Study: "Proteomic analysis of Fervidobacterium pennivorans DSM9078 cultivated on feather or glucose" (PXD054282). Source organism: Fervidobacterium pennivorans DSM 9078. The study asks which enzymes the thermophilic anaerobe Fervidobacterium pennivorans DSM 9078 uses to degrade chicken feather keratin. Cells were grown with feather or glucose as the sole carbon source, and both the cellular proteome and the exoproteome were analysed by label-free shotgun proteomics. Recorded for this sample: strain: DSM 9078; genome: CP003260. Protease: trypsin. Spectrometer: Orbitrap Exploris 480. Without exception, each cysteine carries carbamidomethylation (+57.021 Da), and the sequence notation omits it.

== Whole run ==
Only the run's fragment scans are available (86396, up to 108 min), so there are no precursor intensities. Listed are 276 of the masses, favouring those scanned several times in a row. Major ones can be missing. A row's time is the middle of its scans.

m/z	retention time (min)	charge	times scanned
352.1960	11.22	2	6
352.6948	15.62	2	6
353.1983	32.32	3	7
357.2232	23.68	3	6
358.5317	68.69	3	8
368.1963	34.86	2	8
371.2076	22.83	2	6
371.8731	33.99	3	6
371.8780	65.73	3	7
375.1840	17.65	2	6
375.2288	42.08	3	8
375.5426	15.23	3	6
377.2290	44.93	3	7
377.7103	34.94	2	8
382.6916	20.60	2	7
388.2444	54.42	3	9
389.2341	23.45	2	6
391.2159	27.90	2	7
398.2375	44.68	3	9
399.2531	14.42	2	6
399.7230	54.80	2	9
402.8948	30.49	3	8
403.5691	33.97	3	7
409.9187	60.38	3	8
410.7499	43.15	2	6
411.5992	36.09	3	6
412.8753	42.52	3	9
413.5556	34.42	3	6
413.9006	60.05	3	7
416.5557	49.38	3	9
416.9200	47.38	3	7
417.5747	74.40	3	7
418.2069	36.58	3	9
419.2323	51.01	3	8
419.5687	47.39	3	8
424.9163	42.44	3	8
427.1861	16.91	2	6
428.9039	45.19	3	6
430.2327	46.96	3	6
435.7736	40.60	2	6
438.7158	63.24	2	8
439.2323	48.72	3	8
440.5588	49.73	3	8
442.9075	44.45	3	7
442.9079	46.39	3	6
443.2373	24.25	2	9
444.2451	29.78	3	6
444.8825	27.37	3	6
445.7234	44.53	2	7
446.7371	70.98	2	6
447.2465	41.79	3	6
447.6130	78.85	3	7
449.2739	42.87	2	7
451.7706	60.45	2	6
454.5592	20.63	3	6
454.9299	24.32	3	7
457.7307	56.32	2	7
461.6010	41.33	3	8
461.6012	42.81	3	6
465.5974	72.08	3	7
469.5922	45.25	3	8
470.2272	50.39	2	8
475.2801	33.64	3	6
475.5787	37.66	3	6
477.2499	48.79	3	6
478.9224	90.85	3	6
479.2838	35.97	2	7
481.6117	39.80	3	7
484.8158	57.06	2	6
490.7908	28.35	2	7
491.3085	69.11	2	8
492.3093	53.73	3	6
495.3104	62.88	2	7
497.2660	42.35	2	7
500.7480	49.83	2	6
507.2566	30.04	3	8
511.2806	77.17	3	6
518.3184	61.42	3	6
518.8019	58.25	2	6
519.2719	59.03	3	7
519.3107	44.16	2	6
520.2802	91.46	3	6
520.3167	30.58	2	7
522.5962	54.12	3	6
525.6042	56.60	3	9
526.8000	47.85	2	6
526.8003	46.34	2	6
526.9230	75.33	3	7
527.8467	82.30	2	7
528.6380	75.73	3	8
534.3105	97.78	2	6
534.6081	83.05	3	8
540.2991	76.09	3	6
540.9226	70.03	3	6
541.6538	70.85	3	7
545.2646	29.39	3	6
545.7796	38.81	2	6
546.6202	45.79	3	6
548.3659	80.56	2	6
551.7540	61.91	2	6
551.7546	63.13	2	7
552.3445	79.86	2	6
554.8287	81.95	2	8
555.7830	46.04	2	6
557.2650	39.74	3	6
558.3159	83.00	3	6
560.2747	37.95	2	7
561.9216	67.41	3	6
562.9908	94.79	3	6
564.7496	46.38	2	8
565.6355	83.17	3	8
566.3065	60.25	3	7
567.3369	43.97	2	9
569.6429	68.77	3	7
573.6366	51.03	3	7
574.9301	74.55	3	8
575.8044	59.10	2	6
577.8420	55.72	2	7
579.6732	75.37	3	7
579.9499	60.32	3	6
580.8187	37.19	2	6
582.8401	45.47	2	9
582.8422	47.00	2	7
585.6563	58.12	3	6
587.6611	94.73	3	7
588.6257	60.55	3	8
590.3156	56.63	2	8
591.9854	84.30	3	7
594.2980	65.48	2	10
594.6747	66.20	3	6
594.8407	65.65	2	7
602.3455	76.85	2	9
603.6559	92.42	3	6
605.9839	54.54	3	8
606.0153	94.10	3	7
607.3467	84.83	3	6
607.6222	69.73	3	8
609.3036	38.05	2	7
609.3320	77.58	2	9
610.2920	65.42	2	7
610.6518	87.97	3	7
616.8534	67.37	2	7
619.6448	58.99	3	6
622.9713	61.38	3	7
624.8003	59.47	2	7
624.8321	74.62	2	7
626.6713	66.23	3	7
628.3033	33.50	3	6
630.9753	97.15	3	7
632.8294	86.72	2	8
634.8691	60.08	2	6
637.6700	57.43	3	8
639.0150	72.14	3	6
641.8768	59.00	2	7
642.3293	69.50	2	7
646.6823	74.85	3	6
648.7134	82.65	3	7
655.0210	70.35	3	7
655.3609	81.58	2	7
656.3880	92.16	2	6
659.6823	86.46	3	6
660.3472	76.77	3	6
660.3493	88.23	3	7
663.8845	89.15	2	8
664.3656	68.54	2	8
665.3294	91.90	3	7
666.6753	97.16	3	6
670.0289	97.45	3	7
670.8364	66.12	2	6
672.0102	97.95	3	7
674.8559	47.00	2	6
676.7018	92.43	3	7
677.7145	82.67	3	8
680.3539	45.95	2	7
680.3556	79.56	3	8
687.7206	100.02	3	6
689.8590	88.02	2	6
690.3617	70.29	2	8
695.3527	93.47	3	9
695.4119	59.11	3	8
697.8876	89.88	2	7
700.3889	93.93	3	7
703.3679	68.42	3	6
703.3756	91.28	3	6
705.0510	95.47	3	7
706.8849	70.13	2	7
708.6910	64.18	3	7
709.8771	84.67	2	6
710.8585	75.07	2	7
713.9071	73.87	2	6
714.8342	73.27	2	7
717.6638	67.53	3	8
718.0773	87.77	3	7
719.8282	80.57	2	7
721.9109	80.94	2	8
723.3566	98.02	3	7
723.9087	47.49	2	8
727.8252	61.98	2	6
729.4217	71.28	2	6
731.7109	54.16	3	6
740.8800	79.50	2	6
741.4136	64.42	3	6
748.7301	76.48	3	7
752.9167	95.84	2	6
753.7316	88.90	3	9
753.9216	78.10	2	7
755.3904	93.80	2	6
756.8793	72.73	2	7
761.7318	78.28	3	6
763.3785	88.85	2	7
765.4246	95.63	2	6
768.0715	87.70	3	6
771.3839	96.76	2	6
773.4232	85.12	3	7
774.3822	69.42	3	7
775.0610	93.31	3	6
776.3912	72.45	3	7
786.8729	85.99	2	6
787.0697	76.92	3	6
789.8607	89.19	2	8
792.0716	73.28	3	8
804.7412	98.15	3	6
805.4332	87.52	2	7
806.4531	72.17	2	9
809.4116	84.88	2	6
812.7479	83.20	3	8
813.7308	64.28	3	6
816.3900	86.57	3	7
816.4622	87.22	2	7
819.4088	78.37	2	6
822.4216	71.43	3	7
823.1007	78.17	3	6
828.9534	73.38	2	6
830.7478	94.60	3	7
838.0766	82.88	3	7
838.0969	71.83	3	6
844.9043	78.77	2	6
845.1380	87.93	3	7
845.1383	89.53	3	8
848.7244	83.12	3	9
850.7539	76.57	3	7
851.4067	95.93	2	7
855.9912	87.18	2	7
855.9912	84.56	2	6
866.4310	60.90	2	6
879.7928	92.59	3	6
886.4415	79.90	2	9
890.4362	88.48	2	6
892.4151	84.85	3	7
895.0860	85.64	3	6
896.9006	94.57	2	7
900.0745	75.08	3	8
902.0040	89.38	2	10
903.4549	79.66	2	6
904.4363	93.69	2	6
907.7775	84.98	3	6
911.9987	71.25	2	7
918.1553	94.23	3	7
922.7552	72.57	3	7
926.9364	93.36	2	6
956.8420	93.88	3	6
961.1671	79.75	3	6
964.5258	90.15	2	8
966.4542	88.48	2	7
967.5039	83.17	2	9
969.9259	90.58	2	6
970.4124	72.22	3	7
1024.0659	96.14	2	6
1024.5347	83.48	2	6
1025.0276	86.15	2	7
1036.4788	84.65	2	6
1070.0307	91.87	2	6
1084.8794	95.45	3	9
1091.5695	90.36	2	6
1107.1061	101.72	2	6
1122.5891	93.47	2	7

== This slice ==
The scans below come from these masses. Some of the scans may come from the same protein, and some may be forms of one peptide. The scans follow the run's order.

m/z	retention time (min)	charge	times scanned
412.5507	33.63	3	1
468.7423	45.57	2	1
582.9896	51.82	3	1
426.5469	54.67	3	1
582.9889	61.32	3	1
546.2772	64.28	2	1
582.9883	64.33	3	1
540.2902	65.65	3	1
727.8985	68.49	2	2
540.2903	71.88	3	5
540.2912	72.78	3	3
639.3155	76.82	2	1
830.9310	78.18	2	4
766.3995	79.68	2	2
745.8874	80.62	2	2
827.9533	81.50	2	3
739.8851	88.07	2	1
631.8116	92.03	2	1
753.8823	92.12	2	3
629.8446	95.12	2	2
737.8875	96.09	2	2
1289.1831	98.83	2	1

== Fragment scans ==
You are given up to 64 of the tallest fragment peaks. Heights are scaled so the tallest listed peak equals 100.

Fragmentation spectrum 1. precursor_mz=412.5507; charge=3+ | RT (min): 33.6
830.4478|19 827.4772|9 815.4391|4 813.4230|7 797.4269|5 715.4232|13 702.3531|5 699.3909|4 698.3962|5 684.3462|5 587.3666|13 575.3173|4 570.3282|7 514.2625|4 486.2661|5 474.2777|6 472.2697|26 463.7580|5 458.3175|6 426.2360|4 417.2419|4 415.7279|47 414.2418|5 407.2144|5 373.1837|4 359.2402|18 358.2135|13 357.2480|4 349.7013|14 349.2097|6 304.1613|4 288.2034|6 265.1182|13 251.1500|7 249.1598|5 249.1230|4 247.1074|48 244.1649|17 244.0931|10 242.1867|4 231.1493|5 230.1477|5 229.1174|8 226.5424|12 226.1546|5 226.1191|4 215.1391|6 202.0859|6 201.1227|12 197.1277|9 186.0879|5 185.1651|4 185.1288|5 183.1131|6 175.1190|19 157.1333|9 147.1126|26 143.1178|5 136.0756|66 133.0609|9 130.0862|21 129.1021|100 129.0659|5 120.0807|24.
Suggested sequence: EYLDQLRGNK
Estimated probability: 50%
Alternatives: EYLDQIRGNK, probability 50%
Explained peaks (first sequence): 129.1021 -> y1-H2O, 130.0862 -> y1-NH3, 136.0756 -> Imm-Y, 147.1126 -> y1, 265.1182 -> a2, 349.7013 -> y6-NH3++, 358.2135 -> y6++, 407.2144 -> y7-NH3++, 415.7279 -> y7++, 463.7580 -> y8-NH3++, 472.2697 -> y8++, 474.2777 -> y4, 587.3666 -> y5, 698.3962 -> y6-NH3, 715.4232 -> y6, 813.4230 -> y7-NH3, 830.4478 -> y7

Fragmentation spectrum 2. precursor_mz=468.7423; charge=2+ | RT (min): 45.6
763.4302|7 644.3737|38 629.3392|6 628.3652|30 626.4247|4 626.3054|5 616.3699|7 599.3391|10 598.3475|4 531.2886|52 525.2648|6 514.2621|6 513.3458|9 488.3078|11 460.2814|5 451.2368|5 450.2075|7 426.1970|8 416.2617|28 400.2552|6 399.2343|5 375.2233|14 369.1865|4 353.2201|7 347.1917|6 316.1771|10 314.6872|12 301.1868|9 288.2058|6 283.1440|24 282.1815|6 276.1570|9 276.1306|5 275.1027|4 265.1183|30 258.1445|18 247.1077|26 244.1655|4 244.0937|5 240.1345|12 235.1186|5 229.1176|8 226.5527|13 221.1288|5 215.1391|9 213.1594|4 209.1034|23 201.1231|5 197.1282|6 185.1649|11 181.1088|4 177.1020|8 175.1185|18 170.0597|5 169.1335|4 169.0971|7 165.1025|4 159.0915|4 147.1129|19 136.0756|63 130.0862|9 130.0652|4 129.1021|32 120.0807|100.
Suggested sequence: EYLDQLR
Estimated probability: 50%
Alternatives: EYLDQIR, probability 50%
Explained peaks (first sequence): 136.0756 -> Imm-Y, 175.1185 -> y1, 265.1183 -> a2, 275.1027 -> b2-H2O, 288.2058 -> y2, 399.2343 -> y3-NH3, 416.2617 -> y3, 514.2621 -> y4-NH3, 531.2886 -> y4, 644.3737 -> y5

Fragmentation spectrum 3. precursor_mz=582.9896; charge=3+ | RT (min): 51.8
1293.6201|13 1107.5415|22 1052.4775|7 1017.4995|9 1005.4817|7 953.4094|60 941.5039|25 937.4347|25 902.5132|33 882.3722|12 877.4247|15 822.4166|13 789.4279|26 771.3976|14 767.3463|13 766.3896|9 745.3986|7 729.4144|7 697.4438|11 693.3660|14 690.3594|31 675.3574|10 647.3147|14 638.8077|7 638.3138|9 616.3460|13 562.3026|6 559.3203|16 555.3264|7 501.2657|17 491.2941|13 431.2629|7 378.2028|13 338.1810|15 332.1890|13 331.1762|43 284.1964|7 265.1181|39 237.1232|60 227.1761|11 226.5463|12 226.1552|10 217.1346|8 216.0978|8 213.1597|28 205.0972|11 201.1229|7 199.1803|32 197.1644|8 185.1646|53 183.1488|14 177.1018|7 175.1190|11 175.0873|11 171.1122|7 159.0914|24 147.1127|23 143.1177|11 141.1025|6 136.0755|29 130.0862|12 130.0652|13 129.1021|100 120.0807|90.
Suggested sequence: KVIIWGIDEW(+15.99)STRK
Estimated probability: 90%
Explained peaks: 129.1021 -> y1-H2O, 130.0862 -> y1-NH3, 147.1127 -> y1, 159.0914 -> Imm-W, 338.1810 -> y5-H2O++, 491.2941 -> y4, 638.3138 -> y10-H2O++, 638.8077 -> y10-NH3++, 647.3147 -> y10++, 675.3574 -> y5-H2O, 693.3660 -> y5, 697.4438 -> b6, 822.4166 -> y6, 937.4347 -> y7, 1107.5415 -> y9, 1293.6201 -> y10

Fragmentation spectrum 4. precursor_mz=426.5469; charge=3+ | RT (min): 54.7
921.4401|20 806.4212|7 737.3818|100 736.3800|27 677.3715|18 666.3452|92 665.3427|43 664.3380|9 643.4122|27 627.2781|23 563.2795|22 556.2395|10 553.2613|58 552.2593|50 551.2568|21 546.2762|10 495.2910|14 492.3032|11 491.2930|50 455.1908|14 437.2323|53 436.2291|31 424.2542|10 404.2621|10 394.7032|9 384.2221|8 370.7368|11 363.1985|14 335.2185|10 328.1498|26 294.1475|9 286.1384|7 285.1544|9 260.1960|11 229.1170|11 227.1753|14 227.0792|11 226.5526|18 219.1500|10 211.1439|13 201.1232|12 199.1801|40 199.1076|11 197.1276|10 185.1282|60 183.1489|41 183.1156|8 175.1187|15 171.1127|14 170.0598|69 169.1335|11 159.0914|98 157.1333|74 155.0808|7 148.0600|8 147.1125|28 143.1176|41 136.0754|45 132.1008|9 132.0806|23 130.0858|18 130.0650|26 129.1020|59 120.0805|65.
Suggested sequence: WGIDEWSTRK
Estimated probability: 99%
Explained peaks: 129.1020 -> y1-H2O, 130.0858 -> y1-NH3, 147.1125 -> y1, 159.0914 -> Imm-W, 394.7032 -> y6-H2O++, 404.2621 -> y3, 491.2930 -> y4, 546.2762 -> y9++, 677.3715 -> y5, 806.4212 -> y6, 921.4401 -> y7

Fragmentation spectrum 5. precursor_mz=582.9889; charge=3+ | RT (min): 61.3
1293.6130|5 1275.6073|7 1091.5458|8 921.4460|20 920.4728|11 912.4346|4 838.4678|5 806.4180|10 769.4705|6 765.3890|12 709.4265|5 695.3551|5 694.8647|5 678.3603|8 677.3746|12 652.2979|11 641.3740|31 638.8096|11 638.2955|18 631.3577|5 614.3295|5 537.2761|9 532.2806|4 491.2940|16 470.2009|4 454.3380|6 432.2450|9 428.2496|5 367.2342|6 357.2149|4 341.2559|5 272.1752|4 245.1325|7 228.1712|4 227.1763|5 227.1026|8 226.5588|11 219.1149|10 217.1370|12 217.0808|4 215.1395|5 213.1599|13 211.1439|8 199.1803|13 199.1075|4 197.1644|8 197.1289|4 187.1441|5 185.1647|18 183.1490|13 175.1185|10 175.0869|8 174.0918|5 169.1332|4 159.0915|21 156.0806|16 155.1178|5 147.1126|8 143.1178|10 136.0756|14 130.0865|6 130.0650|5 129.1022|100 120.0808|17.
The same precursor as scan 3, but 10 min later. A modification may sit on another residue here, which would move the fragments between the two sites. Recurring here: scan 3's y1, y4 and y10.
Suggested sequence: KVIIW(+15.99)GIDEWSTRK
Estimated probability: 90%
Explained peaks: 129.1022 -> y1-H2O, 130.0865 -> y1-NH3, 147.1126 -> y1, 159.0915 -> Imm-W, 211.1439 -> b2-NH3, 228.1712 -> b2, 341.2559 -> b3, 357.2149 -> b6++, 454.3380 -> b4, 491.2940 -> y4, 537.2761 -> y9-H2O++, 638.8096 -> y10-NH3++, 677.3746 -> y5, 694.8647 -> y11-H2O++, 695.3551 -> y11-NH3++, 806.4180 -> y6, 921.4460 -> y7, 1091.5458 -> y9, 1275.6073 -> y10-H2O, 1293.6130 -> y10

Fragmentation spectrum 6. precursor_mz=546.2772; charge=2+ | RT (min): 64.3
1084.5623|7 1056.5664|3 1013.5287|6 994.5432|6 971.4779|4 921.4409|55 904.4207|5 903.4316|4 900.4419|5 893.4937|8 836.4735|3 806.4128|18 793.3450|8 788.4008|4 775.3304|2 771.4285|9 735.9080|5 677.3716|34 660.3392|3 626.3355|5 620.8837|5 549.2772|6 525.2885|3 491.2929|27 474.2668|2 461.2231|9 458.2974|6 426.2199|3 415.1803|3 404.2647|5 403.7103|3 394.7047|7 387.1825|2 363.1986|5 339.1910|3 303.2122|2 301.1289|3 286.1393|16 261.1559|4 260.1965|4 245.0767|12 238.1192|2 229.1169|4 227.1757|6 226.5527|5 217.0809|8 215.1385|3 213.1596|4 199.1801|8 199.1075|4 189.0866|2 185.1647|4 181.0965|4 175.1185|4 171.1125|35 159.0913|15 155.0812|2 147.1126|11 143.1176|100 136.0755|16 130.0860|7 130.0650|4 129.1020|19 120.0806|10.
Against scan 4, this peptide measures about 186.08 Da lighter. Shared peaks include that scan's y1, y3, y4, y5, y6 and y7.
Suggested sequence: GIDEWSTRK
Estimated probability: 99%
Explained peaks: 129.1020 -> y1-H2O, 130.0860 -> y1-NH3, 143.1176 -> a2, 147.1126 -> y1, 159.0913 -> Imm-W, 171.1125 -> b2, 189.0866 -> internal-ST, 217.0809 -> internal-DE-CO, 229.1169 -> internal-ID, 245.0767 -> internal-DE, 286.1393 -> b3, 303.2122 -> y2, 339.1910 -> y5++, 394.7047 -> y6-H2O++, 403.7103 -> y6++, 404.2647 -> y3, 415.1803 -> b4, 461.2231 -> y7++, 474.2668 -> y4-NH3, 491.2929 -> y4, 660.3392 -> y5-NH3, 677.3716 -> y5, 788.4008 -> y6-H2O, 806.4128 -> y6, 903.4316 -> y7-H2O, 904.4207 -> y7-NH3, 921.4409 -> y7

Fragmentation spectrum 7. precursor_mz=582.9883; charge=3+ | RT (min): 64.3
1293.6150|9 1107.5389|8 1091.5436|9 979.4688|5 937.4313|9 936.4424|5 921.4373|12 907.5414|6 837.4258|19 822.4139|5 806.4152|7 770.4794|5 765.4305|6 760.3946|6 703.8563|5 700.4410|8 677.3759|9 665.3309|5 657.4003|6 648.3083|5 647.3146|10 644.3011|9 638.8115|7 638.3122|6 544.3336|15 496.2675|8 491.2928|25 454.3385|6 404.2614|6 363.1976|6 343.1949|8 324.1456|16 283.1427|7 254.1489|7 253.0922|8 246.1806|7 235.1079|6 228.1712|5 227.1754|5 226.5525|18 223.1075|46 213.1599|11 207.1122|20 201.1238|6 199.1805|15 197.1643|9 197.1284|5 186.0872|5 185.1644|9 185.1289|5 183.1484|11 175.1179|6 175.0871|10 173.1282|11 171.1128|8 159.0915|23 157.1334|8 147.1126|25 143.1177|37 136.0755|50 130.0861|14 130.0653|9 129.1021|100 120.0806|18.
Same precursor as scan 5, but 3 min later. The peaks in common include scan 5's b4, y1, y4, y5, y6, y7, y9 and y10.
Suggested sequence: KVIIW(+15.99)GIDEWSTRK
Estimated probability: 65%
Explained peaks: 129.1021 -> y1-H2O, 130.0861 -> y1-NH3, 147.1126 -> y1, 159.0915 -> Imm-W, 228.1712 -> b2, 404.2614 -> y3, 454.3385 -> b4, 491.2928 -> y4, 638.3122 -> y10-H2O++, 638.8115 -> y10-H2O++ isotope, 647.3146 -> y10++, 677.3759 -> y5, 703.8563 -> y11++, 760.3946 -> y12++, 806.4152 -> y6, 921.4373 -> y7, 1091.5436 -> y9, 1293.6150 -> y10

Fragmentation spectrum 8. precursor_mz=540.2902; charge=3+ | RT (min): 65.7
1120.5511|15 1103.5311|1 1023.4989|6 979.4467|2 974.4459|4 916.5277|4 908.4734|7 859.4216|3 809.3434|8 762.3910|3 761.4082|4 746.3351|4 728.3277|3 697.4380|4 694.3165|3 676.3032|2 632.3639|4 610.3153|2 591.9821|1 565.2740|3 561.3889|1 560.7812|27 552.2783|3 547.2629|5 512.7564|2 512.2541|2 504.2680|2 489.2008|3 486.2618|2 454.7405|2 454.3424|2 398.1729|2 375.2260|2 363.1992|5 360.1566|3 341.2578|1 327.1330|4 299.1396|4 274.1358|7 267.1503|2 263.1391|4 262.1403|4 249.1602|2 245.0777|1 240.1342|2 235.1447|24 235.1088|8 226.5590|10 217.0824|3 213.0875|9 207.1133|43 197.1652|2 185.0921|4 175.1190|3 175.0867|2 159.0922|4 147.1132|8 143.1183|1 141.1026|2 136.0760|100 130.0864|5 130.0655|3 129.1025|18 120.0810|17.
Suggested sequence: KVIIWGIDEW(+15.99)STR
Estimated probability: 40%
Explained peaks: 159.0922 -> Imm-W, 175.1190 -> y1, 274.1358 -> y4-H2O++, 341.2578 -> b3, 363.1992 -> y3, 454.3424 -> b4, 547.2629 -> y4-H2O, 565.2740 -> y4, 676.3032 -> y5-H2O, 694.3165 -> y5, 697.4380 -> b6, 809.3434 -> y6, 979.4467 -> y8

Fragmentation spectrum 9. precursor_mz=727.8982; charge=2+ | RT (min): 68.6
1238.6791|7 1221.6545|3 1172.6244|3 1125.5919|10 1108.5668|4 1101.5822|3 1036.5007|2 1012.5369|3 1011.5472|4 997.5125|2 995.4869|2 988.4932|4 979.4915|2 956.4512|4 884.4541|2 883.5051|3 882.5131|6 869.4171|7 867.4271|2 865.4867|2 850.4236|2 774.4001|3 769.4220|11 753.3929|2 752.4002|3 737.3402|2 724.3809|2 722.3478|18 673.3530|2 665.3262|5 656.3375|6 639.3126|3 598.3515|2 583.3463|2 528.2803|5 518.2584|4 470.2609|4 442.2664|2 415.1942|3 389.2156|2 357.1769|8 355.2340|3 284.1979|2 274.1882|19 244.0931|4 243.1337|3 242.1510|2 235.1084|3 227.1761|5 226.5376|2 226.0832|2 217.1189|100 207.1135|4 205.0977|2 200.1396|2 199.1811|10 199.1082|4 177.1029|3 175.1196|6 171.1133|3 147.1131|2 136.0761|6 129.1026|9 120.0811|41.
Suggested sequence: GNKDIQIIENIPT
Estimated probability: 99%
Explained peaks: 199.1082 -> y2-H2O, 199.1811 -> internal-II-CO, 217.1189 -> y2, 226.0832 -> internal-EN-H2O, 227.1761 -> internal-II, 242.1510 -> internal-IQ, 243.1337 -> internal-IE, 244.0931 -> internal-EN, 355.2340 -> internal-IQI, 357.1769 -> internal-DIQ, 415.1942 -> b4, 470.2609 -> internal-DIQI, 528.2803 -> b5, 639.3126 -> b6-NH3, 656.3375 -> b6, 752.4002 -> b7-NH3, 769.4220 -> b7, 865.4867 -> b8-NH3, 882.5131 -> b8, 1011.5472 -> b9, 1108.5668 -> b10-NH3, 1125.5919 -> b10, 1221.6545 -> b11-NH3, 1238.6791 -> b11

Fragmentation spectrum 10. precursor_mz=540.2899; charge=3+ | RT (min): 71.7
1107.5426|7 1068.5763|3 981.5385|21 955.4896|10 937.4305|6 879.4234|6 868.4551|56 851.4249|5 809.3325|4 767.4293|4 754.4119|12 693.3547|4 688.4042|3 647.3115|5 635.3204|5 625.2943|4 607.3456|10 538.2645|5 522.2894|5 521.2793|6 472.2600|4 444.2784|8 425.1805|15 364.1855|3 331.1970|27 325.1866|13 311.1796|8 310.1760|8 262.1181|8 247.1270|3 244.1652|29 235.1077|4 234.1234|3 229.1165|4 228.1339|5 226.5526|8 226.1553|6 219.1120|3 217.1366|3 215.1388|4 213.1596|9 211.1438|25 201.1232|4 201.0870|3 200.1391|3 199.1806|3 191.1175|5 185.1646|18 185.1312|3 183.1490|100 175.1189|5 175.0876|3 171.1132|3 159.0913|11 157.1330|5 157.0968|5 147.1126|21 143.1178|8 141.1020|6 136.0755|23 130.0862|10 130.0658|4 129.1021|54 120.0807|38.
Suggested sequence: VIIWGIDEW(+15.99)STRK
Estimated probability: 35%
Explained peaks: 129.1021 -> y1-H2O, 130.0862 -> y1-NH3, 147.1126 -> y1, 159.0913 -> Imm-W, 185.1646 -> a2, 213.1596 -> b2, 647.3115 -> y10++, 693.3547 -> y5, 937.4305 -> y7, 1107.5426 -> y9

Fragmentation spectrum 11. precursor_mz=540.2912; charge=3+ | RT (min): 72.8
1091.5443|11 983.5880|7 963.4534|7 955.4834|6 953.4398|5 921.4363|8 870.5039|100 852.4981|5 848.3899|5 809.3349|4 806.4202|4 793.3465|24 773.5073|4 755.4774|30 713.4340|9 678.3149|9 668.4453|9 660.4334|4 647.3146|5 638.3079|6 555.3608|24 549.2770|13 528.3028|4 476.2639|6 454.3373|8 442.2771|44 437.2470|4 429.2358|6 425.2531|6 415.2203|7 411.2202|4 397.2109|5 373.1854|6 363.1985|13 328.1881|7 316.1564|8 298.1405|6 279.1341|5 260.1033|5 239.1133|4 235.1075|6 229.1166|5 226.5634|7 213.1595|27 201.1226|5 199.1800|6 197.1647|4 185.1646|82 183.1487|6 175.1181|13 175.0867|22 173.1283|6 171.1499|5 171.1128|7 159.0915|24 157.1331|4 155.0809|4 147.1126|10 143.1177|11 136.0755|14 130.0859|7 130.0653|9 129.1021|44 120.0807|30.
Suggested sequence: KVIIW(+15.99)GIDEWSTR
Estimated probability: 40%
Explained peaks: 159.0915 -> Imm-W, 175.1181 -> y1, 363.1985 -> y3, 454.3373 -> b4, 549.2770 -> y4, 678.3149 -> y5, 713.4340 -> b6, 793.3465 -> y6, 963.4534 -> y8

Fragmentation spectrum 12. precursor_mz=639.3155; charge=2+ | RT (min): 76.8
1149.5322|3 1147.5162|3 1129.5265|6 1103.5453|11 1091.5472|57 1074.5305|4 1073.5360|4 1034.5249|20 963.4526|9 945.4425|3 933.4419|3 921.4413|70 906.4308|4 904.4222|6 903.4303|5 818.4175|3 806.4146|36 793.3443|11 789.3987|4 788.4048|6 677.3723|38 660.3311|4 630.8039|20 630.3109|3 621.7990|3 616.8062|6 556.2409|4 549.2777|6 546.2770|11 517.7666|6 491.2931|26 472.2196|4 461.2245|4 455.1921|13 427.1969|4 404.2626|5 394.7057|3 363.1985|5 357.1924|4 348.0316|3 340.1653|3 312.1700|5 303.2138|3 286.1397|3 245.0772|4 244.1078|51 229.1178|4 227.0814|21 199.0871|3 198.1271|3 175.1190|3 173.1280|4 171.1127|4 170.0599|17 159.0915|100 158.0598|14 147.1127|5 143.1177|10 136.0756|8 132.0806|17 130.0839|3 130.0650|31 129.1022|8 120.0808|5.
The same neutral mass as scan 4, in a different charge state, but 22 min later. Shared peaks include that scan's y1, y3, y4, y5, y6, y7 and y9++.
Suggested sequence: WGIDEWSTRK
Estimated probability: 99%
Explained peaks: 129.1022 -> y1-H2O, 130.0839 -> y1-NH3, 143.1177 -> internal-GI-CO, 147.1127 -> y1, 159.0915 -> Imm-W, 171.1127 -> internal-GI, 229.1178 -> internal-ID, 244.1078 -> b2, 245.0772 -> internal-DE, 286.1397 -> internal-GID, 303.2138 -> y2, 357.1924 -> b3, 394.7057 -> y6-H2O++, 404.2626 -> y3, 461.2245 -> y7++, 472.2196 -> b4, 491.2931 -> y4, 517.7666 -> y8++, 546.2770 -> y9++, 630.3109 -> precursor-H2O++, 630.8039 -> precursor-NH3++, 677.3723 -> y5, 788.4048 -> y6-H2O, 806.4146 -> y6, 903.4303 -> y7-H2O, 904.4222 -> y7-NH3, 921.4413 -> y7, 1034.5249 -> y8, 1073.5360 -> y9-H2O, 1074.5305 -> y9-NH3, 1091.5472 -> y9

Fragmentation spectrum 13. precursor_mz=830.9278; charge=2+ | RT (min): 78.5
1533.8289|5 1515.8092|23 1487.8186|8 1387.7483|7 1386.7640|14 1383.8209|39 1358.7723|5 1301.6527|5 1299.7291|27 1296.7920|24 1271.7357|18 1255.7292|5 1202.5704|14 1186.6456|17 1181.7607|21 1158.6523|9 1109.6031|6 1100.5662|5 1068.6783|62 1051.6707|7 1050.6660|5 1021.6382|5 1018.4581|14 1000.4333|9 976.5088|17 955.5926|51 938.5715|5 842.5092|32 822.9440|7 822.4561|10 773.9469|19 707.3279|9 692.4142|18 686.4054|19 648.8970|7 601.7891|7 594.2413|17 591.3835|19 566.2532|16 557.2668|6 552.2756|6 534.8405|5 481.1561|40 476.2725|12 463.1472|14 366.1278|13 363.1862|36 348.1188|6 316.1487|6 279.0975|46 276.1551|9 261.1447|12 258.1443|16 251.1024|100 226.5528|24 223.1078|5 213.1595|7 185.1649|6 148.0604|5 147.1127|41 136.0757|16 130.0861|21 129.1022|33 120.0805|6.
Suggested sequence: AMLEKGDADSIAVVLE
Estimated probability: 60%
Explained peaks: 148.0604 -> y1, 261.1447 -> y2, 557.2668 -> b11-H2O++, 601.7891 -> b12++, 1000.4333 -> b10-H2O, 1018.4581 -> b10, 1202.5704 -> b12, 1301.6527 -> b13

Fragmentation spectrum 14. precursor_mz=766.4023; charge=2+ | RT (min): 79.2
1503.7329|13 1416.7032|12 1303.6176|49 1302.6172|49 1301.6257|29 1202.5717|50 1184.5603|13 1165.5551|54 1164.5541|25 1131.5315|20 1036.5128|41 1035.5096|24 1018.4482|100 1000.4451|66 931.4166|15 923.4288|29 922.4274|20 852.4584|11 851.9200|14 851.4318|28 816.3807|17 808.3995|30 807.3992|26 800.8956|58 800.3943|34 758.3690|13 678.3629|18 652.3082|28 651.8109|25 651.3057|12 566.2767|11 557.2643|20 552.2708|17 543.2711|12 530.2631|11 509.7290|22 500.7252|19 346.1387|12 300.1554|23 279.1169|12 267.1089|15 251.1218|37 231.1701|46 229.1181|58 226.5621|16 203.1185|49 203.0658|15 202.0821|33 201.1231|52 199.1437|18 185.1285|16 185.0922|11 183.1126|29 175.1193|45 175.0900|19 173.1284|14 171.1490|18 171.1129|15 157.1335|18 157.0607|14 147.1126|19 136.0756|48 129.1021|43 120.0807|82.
Suggested sequence: AMLEKGDADSIAVVL
Estimated probability: 65%
Explained peaks: 175.0900 -> a2, 231.1701 -> y2, 500.7252 -> b10-H2O++, 509.7290 -> b10++, 557.2643 -> b11-H2O++, 566.2767 -> b11++, 816.3807 -> b8, 931.4166 -> b9, 1000.4451 -> b10-H2O, 1018.4482 -> b10, 1131.5315 -> b11, 1184.5603 -> b12-H2O, 1202.5717 -> b12, 1301.6257 -> b13

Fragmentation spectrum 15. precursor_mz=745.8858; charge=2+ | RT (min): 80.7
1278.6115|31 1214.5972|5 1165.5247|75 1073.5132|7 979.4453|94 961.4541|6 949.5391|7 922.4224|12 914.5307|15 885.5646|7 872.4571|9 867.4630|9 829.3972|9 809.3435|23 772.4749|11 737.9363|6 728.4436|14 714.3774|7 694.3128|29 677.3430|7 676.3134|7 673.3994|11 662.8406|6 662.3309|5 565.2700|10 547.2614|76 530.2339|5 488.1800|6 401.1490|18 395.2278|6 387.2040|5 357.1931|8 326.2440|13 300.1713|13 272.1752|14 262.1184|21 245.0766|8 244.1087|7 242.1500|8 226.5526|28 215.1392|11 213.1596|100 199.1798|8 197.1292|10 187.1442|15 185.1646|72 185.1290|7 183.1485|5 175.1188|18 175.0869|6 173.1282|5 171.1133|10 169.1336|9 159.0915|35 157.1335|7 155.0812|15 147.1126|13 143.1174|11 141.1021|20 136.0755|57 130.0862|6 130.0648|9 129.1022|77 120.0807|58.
Suggested sequence: VIIWGIDEW(+15.99)STR
Estimated probability: 70%
Explained peaks: 143.1174 -> internal-GI-CO, 159.0915 -> Imm-W, 171.1133 -> internal-GI, 175.1188 -> y1, 185.1646 -> a2, 213.1596 -> b2, 244.1087 -> internal-WG, 245.0766 -> internal-DE, 272.1752 -> internal-IW-CO, 300.1713 -> internal-IW, 326.2440 -> b3, 357.1931 -> internal-IWG, 547.2614 -> y4-H2O, 565.2700 -> y4, 694.3128 -> y5, 809.3435 -> y6, 922.4224 -> y7, 979.4453 -> y8, 1165.5247 -> y9, 1278.6115 -> y10

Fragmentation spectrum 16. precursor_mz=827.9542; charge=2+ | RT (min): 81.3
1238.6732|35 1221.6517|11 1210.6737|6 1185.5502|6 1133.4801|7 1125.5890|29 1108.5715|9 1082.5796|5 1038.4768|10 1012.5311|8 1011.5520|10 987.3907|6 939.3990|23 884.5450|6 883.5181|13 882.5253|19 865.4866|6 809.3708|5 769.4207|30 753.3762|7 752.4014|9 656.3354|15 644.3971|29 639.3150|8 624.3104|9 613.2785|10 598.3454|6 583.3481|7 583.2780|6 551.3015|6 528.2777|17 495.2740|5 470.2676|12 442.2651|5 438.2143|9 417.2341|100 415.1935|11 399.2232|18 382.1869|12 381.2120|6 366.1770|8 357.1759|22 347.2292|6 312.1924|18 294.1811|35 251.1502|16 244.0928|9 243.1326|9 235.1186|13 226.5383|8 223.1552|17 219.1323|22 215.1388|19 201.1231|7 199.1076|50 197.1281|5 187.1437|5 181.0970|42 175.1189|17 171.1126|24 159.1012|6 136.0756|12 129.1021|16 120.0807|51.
Compared with scan 9, this peptide measures about 200.11 Da heavier. Recurring here: scan 9's b4, b5, b6, b7, b9, b10 and b11. Moved by the same mass: scan 9's y2 to 417.2341 (y4 here).
Suggested sequence: GNKDIQIIENIPTLS
Estimated probability: 99%
Explained peaks: 201.1231 -> y2-H2O, 219.1323 -> y2, 294.1811 -> internal-IPT-H2O, 312.1924 -> internal-IPT, 357.1759 -> internal-DIQ, 399.2232 -> y4-H2O, 415.1935 -> b4, 417.2341 -> y4, 528.2777 -> b5, 639.3150 -> b6-NH3, 656.3354 -> b6, 769.4207 -> b7, 1011.5520 -> b9, 1108.5715 -> b10-NH3, 1125.5890 -> b10, 1210.6737 -> a11, 1221.6517 -> b11-NH3, 1238.6732 -> b11

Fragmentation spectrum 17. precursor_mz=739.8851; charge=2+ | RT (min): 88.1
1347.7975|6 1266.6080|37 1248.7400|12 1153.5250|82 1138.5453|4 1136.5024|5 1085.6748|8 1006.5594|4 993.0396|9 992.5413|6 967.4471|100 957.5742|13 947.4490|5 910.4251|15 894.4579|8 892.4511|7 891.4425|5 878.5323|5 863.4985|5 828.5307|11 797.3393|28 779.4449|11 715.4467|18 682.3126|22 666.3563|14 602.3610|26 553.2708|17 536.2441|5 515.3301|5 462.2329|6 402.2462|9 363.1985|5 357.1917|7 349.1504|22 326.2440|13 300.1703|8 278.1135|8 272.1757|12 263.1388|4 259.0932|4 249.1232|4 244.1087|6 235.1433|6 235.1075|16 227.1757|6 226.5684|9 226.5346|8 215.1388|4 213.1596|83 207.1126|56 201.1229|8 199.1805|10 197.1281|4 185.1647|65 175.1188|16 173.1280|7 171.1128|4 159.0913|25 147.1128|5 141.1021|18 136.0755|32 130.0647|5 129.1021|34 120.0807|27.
Suggested sequence: VIIWGIDEW(+3.99)STR
Estimated probability: 90%
Explained peaks: 159.0913 -> Imm-W, 171.1128 -> internal-GI, 175.1188 -> y1, 185.1647 -> a2, 199.1805 -> internal-II-CO, 213.1596 -> b2, 227.1757 -> internal-II, 244.1087 -> internal-WG, 272.1757 -> internal-IW-CO, 278.1135 -> internal-W(+3.99)S, 300.1703 -> internal-IW, 326.2440 -> b3, 357.1917 -> internal-IWG, 363.1985 -> y3, 536.2441 -> y4-NH3, 553.2708 -> y4, 682.3126 -> y5, 779.4449 -> b7-H2O, 797.3393 -> y6, 910.4251 -> y7, 967.4471 -> y8, 1136.5024 -> y9-NH3, 1153.5250 -> y9, 1266.6080 -> y10

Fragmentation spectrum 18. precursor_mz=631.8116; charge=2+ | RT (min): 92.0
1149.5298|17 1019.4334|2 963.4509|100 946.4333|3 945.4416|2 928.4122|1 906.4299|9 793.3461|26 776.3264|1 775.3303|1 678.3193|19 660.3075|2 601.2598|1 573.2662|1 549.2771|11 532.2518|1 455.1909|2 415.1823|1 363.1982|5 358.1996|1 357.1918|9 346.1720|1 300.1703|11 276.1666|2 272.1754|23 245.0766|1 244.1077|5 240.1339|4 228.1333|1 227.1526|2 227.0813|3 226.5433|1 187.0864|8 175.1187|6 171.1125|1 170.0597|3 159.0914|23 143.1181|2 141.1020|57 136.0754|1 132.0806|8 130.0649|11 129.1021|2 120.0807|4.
Suggested sequence: IWGIDEWSTR
Estimated probability: 99%
Explained peaks: 143.1181 -> internal-GI-CO, 159.0914 -> Imm-W, 171.1125 -> internal-GI, 175.1187 -> y1, 244.1077 -> internal-WG, 245.0766 -> internal-DE, 272.1754 -> a2, 276.1666 -> y2, 300.1703 -> b2, 346.1720 -> y3-NH3, 357.1918 -> b3, 363.1982 -> y3, 415.1823 -> internal-GIDE, 532.2518 -> y4-NH3, 549.2771 -> y4, 660.3075 -> y5-H2O, 678.3193 -> y5, 775.3303 -> y6-H2O, 776.3264 -> y6-NH3, 793.3461 -> y6, 906.4299 -> y7, 945.4416 -> y8-H2O, 946.4333 -> y8-NH3, 963.4509 -> y8, 1149.5298 -> y9

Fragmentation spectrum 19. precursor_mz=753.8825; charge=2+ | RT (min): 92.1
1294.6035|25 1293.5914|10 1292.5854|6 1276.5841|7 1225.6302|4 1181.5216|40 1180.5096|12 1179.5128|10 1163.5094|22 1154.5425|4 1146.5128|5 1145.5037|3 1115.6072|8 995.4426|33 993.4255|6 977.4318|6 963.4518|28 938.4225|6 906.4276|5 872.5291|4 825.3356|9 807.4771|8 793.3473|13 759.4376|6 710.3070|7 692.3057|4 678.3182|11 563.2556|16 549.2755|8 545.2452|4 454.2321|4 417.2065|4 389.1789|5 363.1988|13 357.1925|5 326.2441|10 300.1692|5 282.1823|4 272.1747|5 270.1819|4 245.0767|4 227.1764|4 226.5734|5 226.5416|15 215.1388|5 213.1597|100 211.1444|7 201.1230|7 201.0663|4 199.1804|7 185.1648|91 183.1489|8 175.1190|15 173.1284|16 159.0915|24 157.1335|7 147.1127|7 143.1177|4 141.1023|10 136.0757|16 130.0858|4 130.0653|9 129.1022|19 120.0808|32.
Relative to scan 17, this peptide measures about 27.99 Da heavier. Recurring here: scan 17's b2, b3, y1 and y3. Moved by the same mass: that scan's y9 to 1181.5216, y10 to 1294.6035.
Suggested sequence: VIIW(+31.99)GIDEWSTR
Estimated probability: 55%
Alternatives: VIIWGIDEW(+31.99)STR, probability 10%
Explained peaks (first sequence): 159.0915 -> Imm-W, 175.1190 -> y1, 185.1648 -> a2, 199.1804 -> internal-II-CO, 213.1597 -> b2, 227.1764 -> internal-II, 245.0767 -> internal-DE, 326.2441 -> b3, 363.1988 -> y3, 389.1789 -> internal-IW(+31.99)G, 549.2755 -> y4, 678.3182 -> y5, 793.3473 -> y6, 906.4276 -> y7, 963.4518 -> y8, 1163.5094 -> y9-H2O, 1181.5216 -> y9, 1276.5841 -> y10-H2O, 1294.6035 -> y10

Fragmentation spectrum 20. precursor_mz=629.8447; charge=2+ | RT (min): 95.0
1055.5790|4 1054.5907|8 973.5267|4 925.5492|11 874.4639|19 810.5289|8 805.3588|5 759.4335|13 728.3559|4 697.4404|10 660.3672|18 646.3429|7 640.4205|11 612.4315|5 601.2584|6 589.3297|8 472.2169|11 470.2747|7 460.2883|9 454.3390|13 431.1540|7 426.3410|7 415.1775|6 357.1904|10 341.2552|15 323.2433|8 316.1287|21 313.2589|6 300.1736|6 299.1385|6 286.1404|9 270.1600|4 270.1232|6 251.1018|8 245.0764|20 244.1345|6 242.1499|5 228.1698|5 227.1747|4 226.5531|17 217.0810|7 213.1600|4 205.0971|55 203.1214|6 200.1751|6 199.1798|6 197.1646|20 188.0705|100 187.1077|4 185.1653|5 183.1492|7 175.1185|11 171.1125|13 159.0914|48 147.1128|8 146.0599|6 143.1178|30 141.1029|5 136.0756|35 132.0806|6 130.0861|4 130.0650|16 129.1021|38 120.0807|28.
Relative to scan 5, this peptide measures about 488.27 Da lighter. Recurring here: scan 5's b2, b3 and b4. Shifted by that mass: scan 5's y10 to 805.3588 (y6 here).
Suggested sequence: KVIIWGIDEW
Estimated probability: 99%
Explained peaks: 159.0914 -> Imm-W, 200.1751 -> a2, 205.0971 -> y1, 228.1698 -> b2, 286.1404 -> internal-GID, 313.2589 -> a3, 316.1287 -> y2-H2O, 323.2433 -> b3-H2O, 341.2552 -> b3, 357.1904 -> internal-IWG, 426.3410 -> a4, 431.1540 -> y3-H2O, 454.3390 -> b4, 470.2747 -> internal-IIWG, 472.2169 -> internal-WGID, 601.2584 -> y5-H2O, 640.4205 -> b5, 697.4404 -> b6, 805.3588 -> y6, 810.5289 -> b7, 925.5492 -> b8, 1054.5907 -> b9

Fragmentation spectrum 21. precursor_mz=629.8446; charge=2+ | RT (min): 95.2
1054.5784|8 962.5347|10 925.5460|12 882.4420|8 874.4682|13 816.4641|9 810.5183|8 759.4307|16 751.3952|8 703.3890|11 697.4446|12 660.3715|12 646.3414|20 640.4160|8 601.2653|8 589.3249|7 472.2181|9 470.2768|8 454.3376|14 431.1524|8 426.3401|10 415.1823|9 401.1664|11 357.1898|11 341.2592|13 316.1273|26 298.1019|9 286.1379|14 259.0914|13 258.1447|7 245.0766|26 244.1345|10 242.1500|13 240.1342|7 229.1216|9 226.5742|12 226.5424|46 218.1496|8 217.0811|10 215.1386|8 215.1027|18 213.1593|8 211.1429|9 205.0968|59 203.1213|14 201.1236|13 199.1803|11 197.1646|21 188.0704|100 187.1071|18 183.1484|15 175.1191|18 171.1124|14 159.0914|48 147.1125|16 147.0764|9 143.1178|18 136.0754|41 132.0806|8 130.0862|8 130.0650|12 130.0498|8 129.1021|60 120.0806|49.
Same precursor as scan 20 and at about the same time. The peaks in common include that scan's b3, b4, b5, b6, b7, b8, b9 and y1.
Suggested sequence: KVIIWGIDEW
Estimated probability: 99%
Explained peaks: 159.0914 -> Imm-W, 205.0968 -> y1, 211.1429 -> b2-NH3, 286.1379 -> internal-GID, 316.1273 -> y2-H2O, 341.2592 -> b3, 357.1898 -> internal-IWG, 415.1823 -> internal-GIDE, 426.3401 -> a4, 431.1524 -> y3-H2O, 454.3376 -> b4, 470.2768 -> internal-IIWG, 472.2181 -> internal-WGID, 601.2653 -> y5-H2O, 640.4160 -> b5, 697.4446 -> b6, 810.5183 -> b7, 925.5460 -> b8, 1054.5784 -> b9

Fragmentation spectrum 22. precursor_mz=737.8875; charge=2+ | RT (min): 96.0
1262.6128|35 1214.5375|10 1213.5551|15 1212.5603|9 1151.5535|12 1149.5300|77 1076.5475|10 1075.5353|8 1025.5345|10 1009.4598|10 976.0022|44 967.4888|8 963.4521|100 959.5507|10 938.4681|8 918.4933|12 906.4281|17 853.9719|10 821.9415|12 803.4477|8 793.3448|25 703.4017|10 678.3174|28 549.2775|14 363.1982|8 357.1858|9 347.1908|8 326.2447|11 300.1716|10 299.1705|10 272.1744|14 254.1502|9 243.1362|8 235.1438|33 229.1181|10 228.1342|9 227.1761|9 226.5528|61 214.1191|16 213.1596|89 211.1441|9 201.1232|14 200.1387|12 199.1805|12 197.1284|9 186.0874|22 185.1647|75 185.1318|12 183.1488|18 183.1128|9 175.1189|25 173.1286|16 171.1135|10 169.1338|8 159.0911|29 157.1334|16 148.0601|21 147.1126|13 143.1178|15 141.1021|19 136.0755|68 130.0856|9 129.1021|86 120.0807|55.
Relative to scan 17, this peptide measures about 4.00 Da lighter. The peaks in common include scan 17's b2, b3, y1 and y3. Shifted by that mass: scan 17's y4 to 549.2775, y5 to 678.3174, y6 to 793.3448, y7 to 906.4281, y8 to 963.4521.
Suggested sequence: VIIWGIDEWSTR
Estimated probability: 99%
Explained peaks: 159.0911 -> Imm-W, 175.1189 -> y1, 185.1647 -> a2, 213.1596 -> b2, 326.2447 -> b3, 363.1982 -> y3, 549.2775 -> y4, 678.3174 -> y5, 793.3448 -> y6, 906.4281 -> y7, 963.4521 -> y8, 1149.5300 -> y9, 1262.6128 -> y10

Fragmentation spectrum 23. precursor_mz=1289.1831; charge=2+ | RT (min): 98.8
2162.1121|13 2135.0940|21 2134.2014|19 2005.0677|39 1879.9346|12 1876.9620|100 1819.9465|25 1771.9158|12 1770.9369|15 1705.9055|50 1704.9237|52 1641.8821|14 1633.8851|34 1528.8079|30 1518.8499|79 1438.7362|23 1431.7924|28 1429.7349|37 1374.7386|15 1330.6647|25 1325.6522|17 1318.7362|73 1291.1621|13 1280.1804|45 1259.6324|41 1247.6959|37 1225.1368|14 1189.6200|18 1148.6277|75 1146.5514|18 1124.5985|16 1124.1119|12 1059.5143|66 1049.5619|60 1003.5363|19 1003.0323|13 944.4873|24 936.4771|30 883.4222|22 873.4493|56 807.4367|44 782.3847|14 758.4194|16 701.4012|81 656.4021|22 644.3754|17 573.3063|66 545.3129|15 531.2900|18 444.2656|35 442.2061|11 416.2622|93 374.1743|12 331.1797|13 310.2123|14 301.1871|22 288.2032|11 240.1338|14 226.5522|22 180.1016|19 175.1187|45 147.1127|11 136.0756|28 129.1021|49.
Suggested sequence: KAMLEKGDADSIAVVLEYLDQLR
Estimated probability: 99%
Explained peaks: 136.0756 -> Imm-Y, 175.1187 -> y1, 288.2032 -> y2, 331.1797 -> b3, 374.1743 -> internal-MLE, 416.2622 -> y3, 444.2656 -> b4, 531.2900 -> y4, 545.3129 -> a5, 573.3063 -> b5, 644.3754 -> y5, 701.4012 -> b6, 758.4194 -> b7, 807.4367 -> y6, 873.4493 -> b8, 936.4771 -> y7, 944.4873 -> b9, 1003.0323 -> y18++, 1003.5363 -> y18++ isotope, 1049.5619 -> y8, 1059.5143 -> b10, 1124.1119 -> y20++, 1146.5514 -> b11, 1148.6277 -> y9, 1189.6200 -> y21++, 1225.1368 -> y22++, 1247.6959 -> y10, 1259.6324 -> b12, 1280.1804 -> precursor-H2O++, 1318.7362 -> y11, 1330.6647 -> b13, 1429.7349 -> b14, 1518.8499 -> y13, 1528.8079 -> b15, 1633.8851 -> y14, 1641.8821 -> b16, 1704.9237 -> y15, 1770.9369 -> b17, 1819.9465 -> y16, 1876.9620 -> y17, 2005.0677 -> y18, 2162.1121 -> b20

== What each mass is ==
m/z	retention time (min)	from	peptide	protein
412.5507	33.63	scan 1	EYLDQLRGNK (I or L uncertain)	ABC-type dipeptide transport system, periplasmic component (H9UBI5)
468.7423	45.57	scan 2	EYLDQLR (I or L uncertain)	ABC-type dipeptide transport system, periplasmic component (H9UBI5)
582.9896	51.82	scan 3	KVIIWGIDEW(+15.99)STRK	ABC-type dipeptide transport system, periplasmic component (H9UBI5)
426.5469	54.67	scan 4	WGIDEWSTRK	ABC-type dipeptide transport system, periplasmic component (H9UBI5)
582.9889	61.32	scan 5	KVIIW(+15.99)GIDEWSTRK	ABC-type dipeptide transport system, periplasmic component (H9UBI5)
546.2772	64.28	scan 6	GIDEWSTRK	ABC-type dipeptide transport system, periplasmic component (H9UBI5)
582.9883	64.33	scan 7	KVIIW(+15.99)GIDEWSTRK (uncertain)	ABC-type dipeptide transport system, periplasmic component (H9UBI5), if the peptide is right
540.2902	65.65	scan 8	KVIIWGIDEW(+15.99)STR (only a guess)	ABC-type dipeptide transport system, periplasmic component (H9UBI5), if the peptide is right
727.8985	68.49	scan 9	GNKDIQIIENIPT	ABC-type dipeptide transport system, periplasmic component (H9UBI5)
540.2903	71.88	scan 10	VIIWGIDEW(+15.99)STRK (only a guess)	ABC-type dipeptide transport system, periplasmic component (H9UBI5), if the peptide is right
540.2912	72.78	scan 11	KVIIW(+15.99)GIDEWSTR (only a guess)	ABC-type dipeptide transport system, periplasmic component (H9UBI5), if the peptide is right
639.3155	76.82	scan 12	WGIDEWSTRK	ABC-type dipeptide transport system, periplasmic component (H9UBI5)
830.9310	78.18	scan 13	AMLEKGDADSIAVVLE (uncertain)	ABC-type dipeptide transport system, periplasmic component (H9UBI5), if the peptide is right
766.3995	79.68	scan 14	AMLEKGDADSIAVVL (uncertain)	ABC-type dipeptide transport system, periplasmic component (H9UBI5), if the peptide is right
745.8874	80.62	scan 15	VIIWGIDEW(+15.99)STR (uncertain)	ABC-type dipeptide transport system, periplasmic component (H9UBI5), if the peptide is right
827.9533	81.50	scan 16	GNKDIQIIENIPTLS	ABC-type dipeptide transport system, periplasmic component (H9UBI5)
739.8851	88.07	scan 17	VIIWGIDEW(+3.99)STR	ABC-type dipeptide transport system, periplasmic component (H9UBI5)
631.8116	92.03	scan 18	IWGIDEWSTR	ABC-type dipeptide transport system, periplasmic component (H9UBI5)
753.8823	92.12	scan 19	VIIW(+31.99)GIDEWSTR (uncertain)	ABC-type dipeptide transport system, periplasmic component (H9UBI5), if the peptide is right
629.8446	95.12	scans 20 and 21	KVIIWGIDEW	ABC-type dipeptide transport system, periplasmic component (H9UBI5)
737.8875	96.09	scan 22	VIIWGIDEWSTR	ABC-type dipeptide transport system, periplasmic component (H9UBI5)
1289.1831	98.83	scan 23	KAMLEKGDADSIAVVLEYLDQLR	ABC-type dipeptide transport system, periplasmic component (H9UBI5)

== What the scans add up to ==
- Scans 1, 2, 3, 4, 5, 6, 9, 12, 16, 17, 18, 20, 21, 22 and 23: 11 peptides of ABC-type dipeptide transport system, periplasmic component (Ferpe_0761, H9UBI5). These scans cover residues 286-336 of its 615 residues. Scans 7, 8, 10, 11, 13, 14, 15 and 19 may belong here too.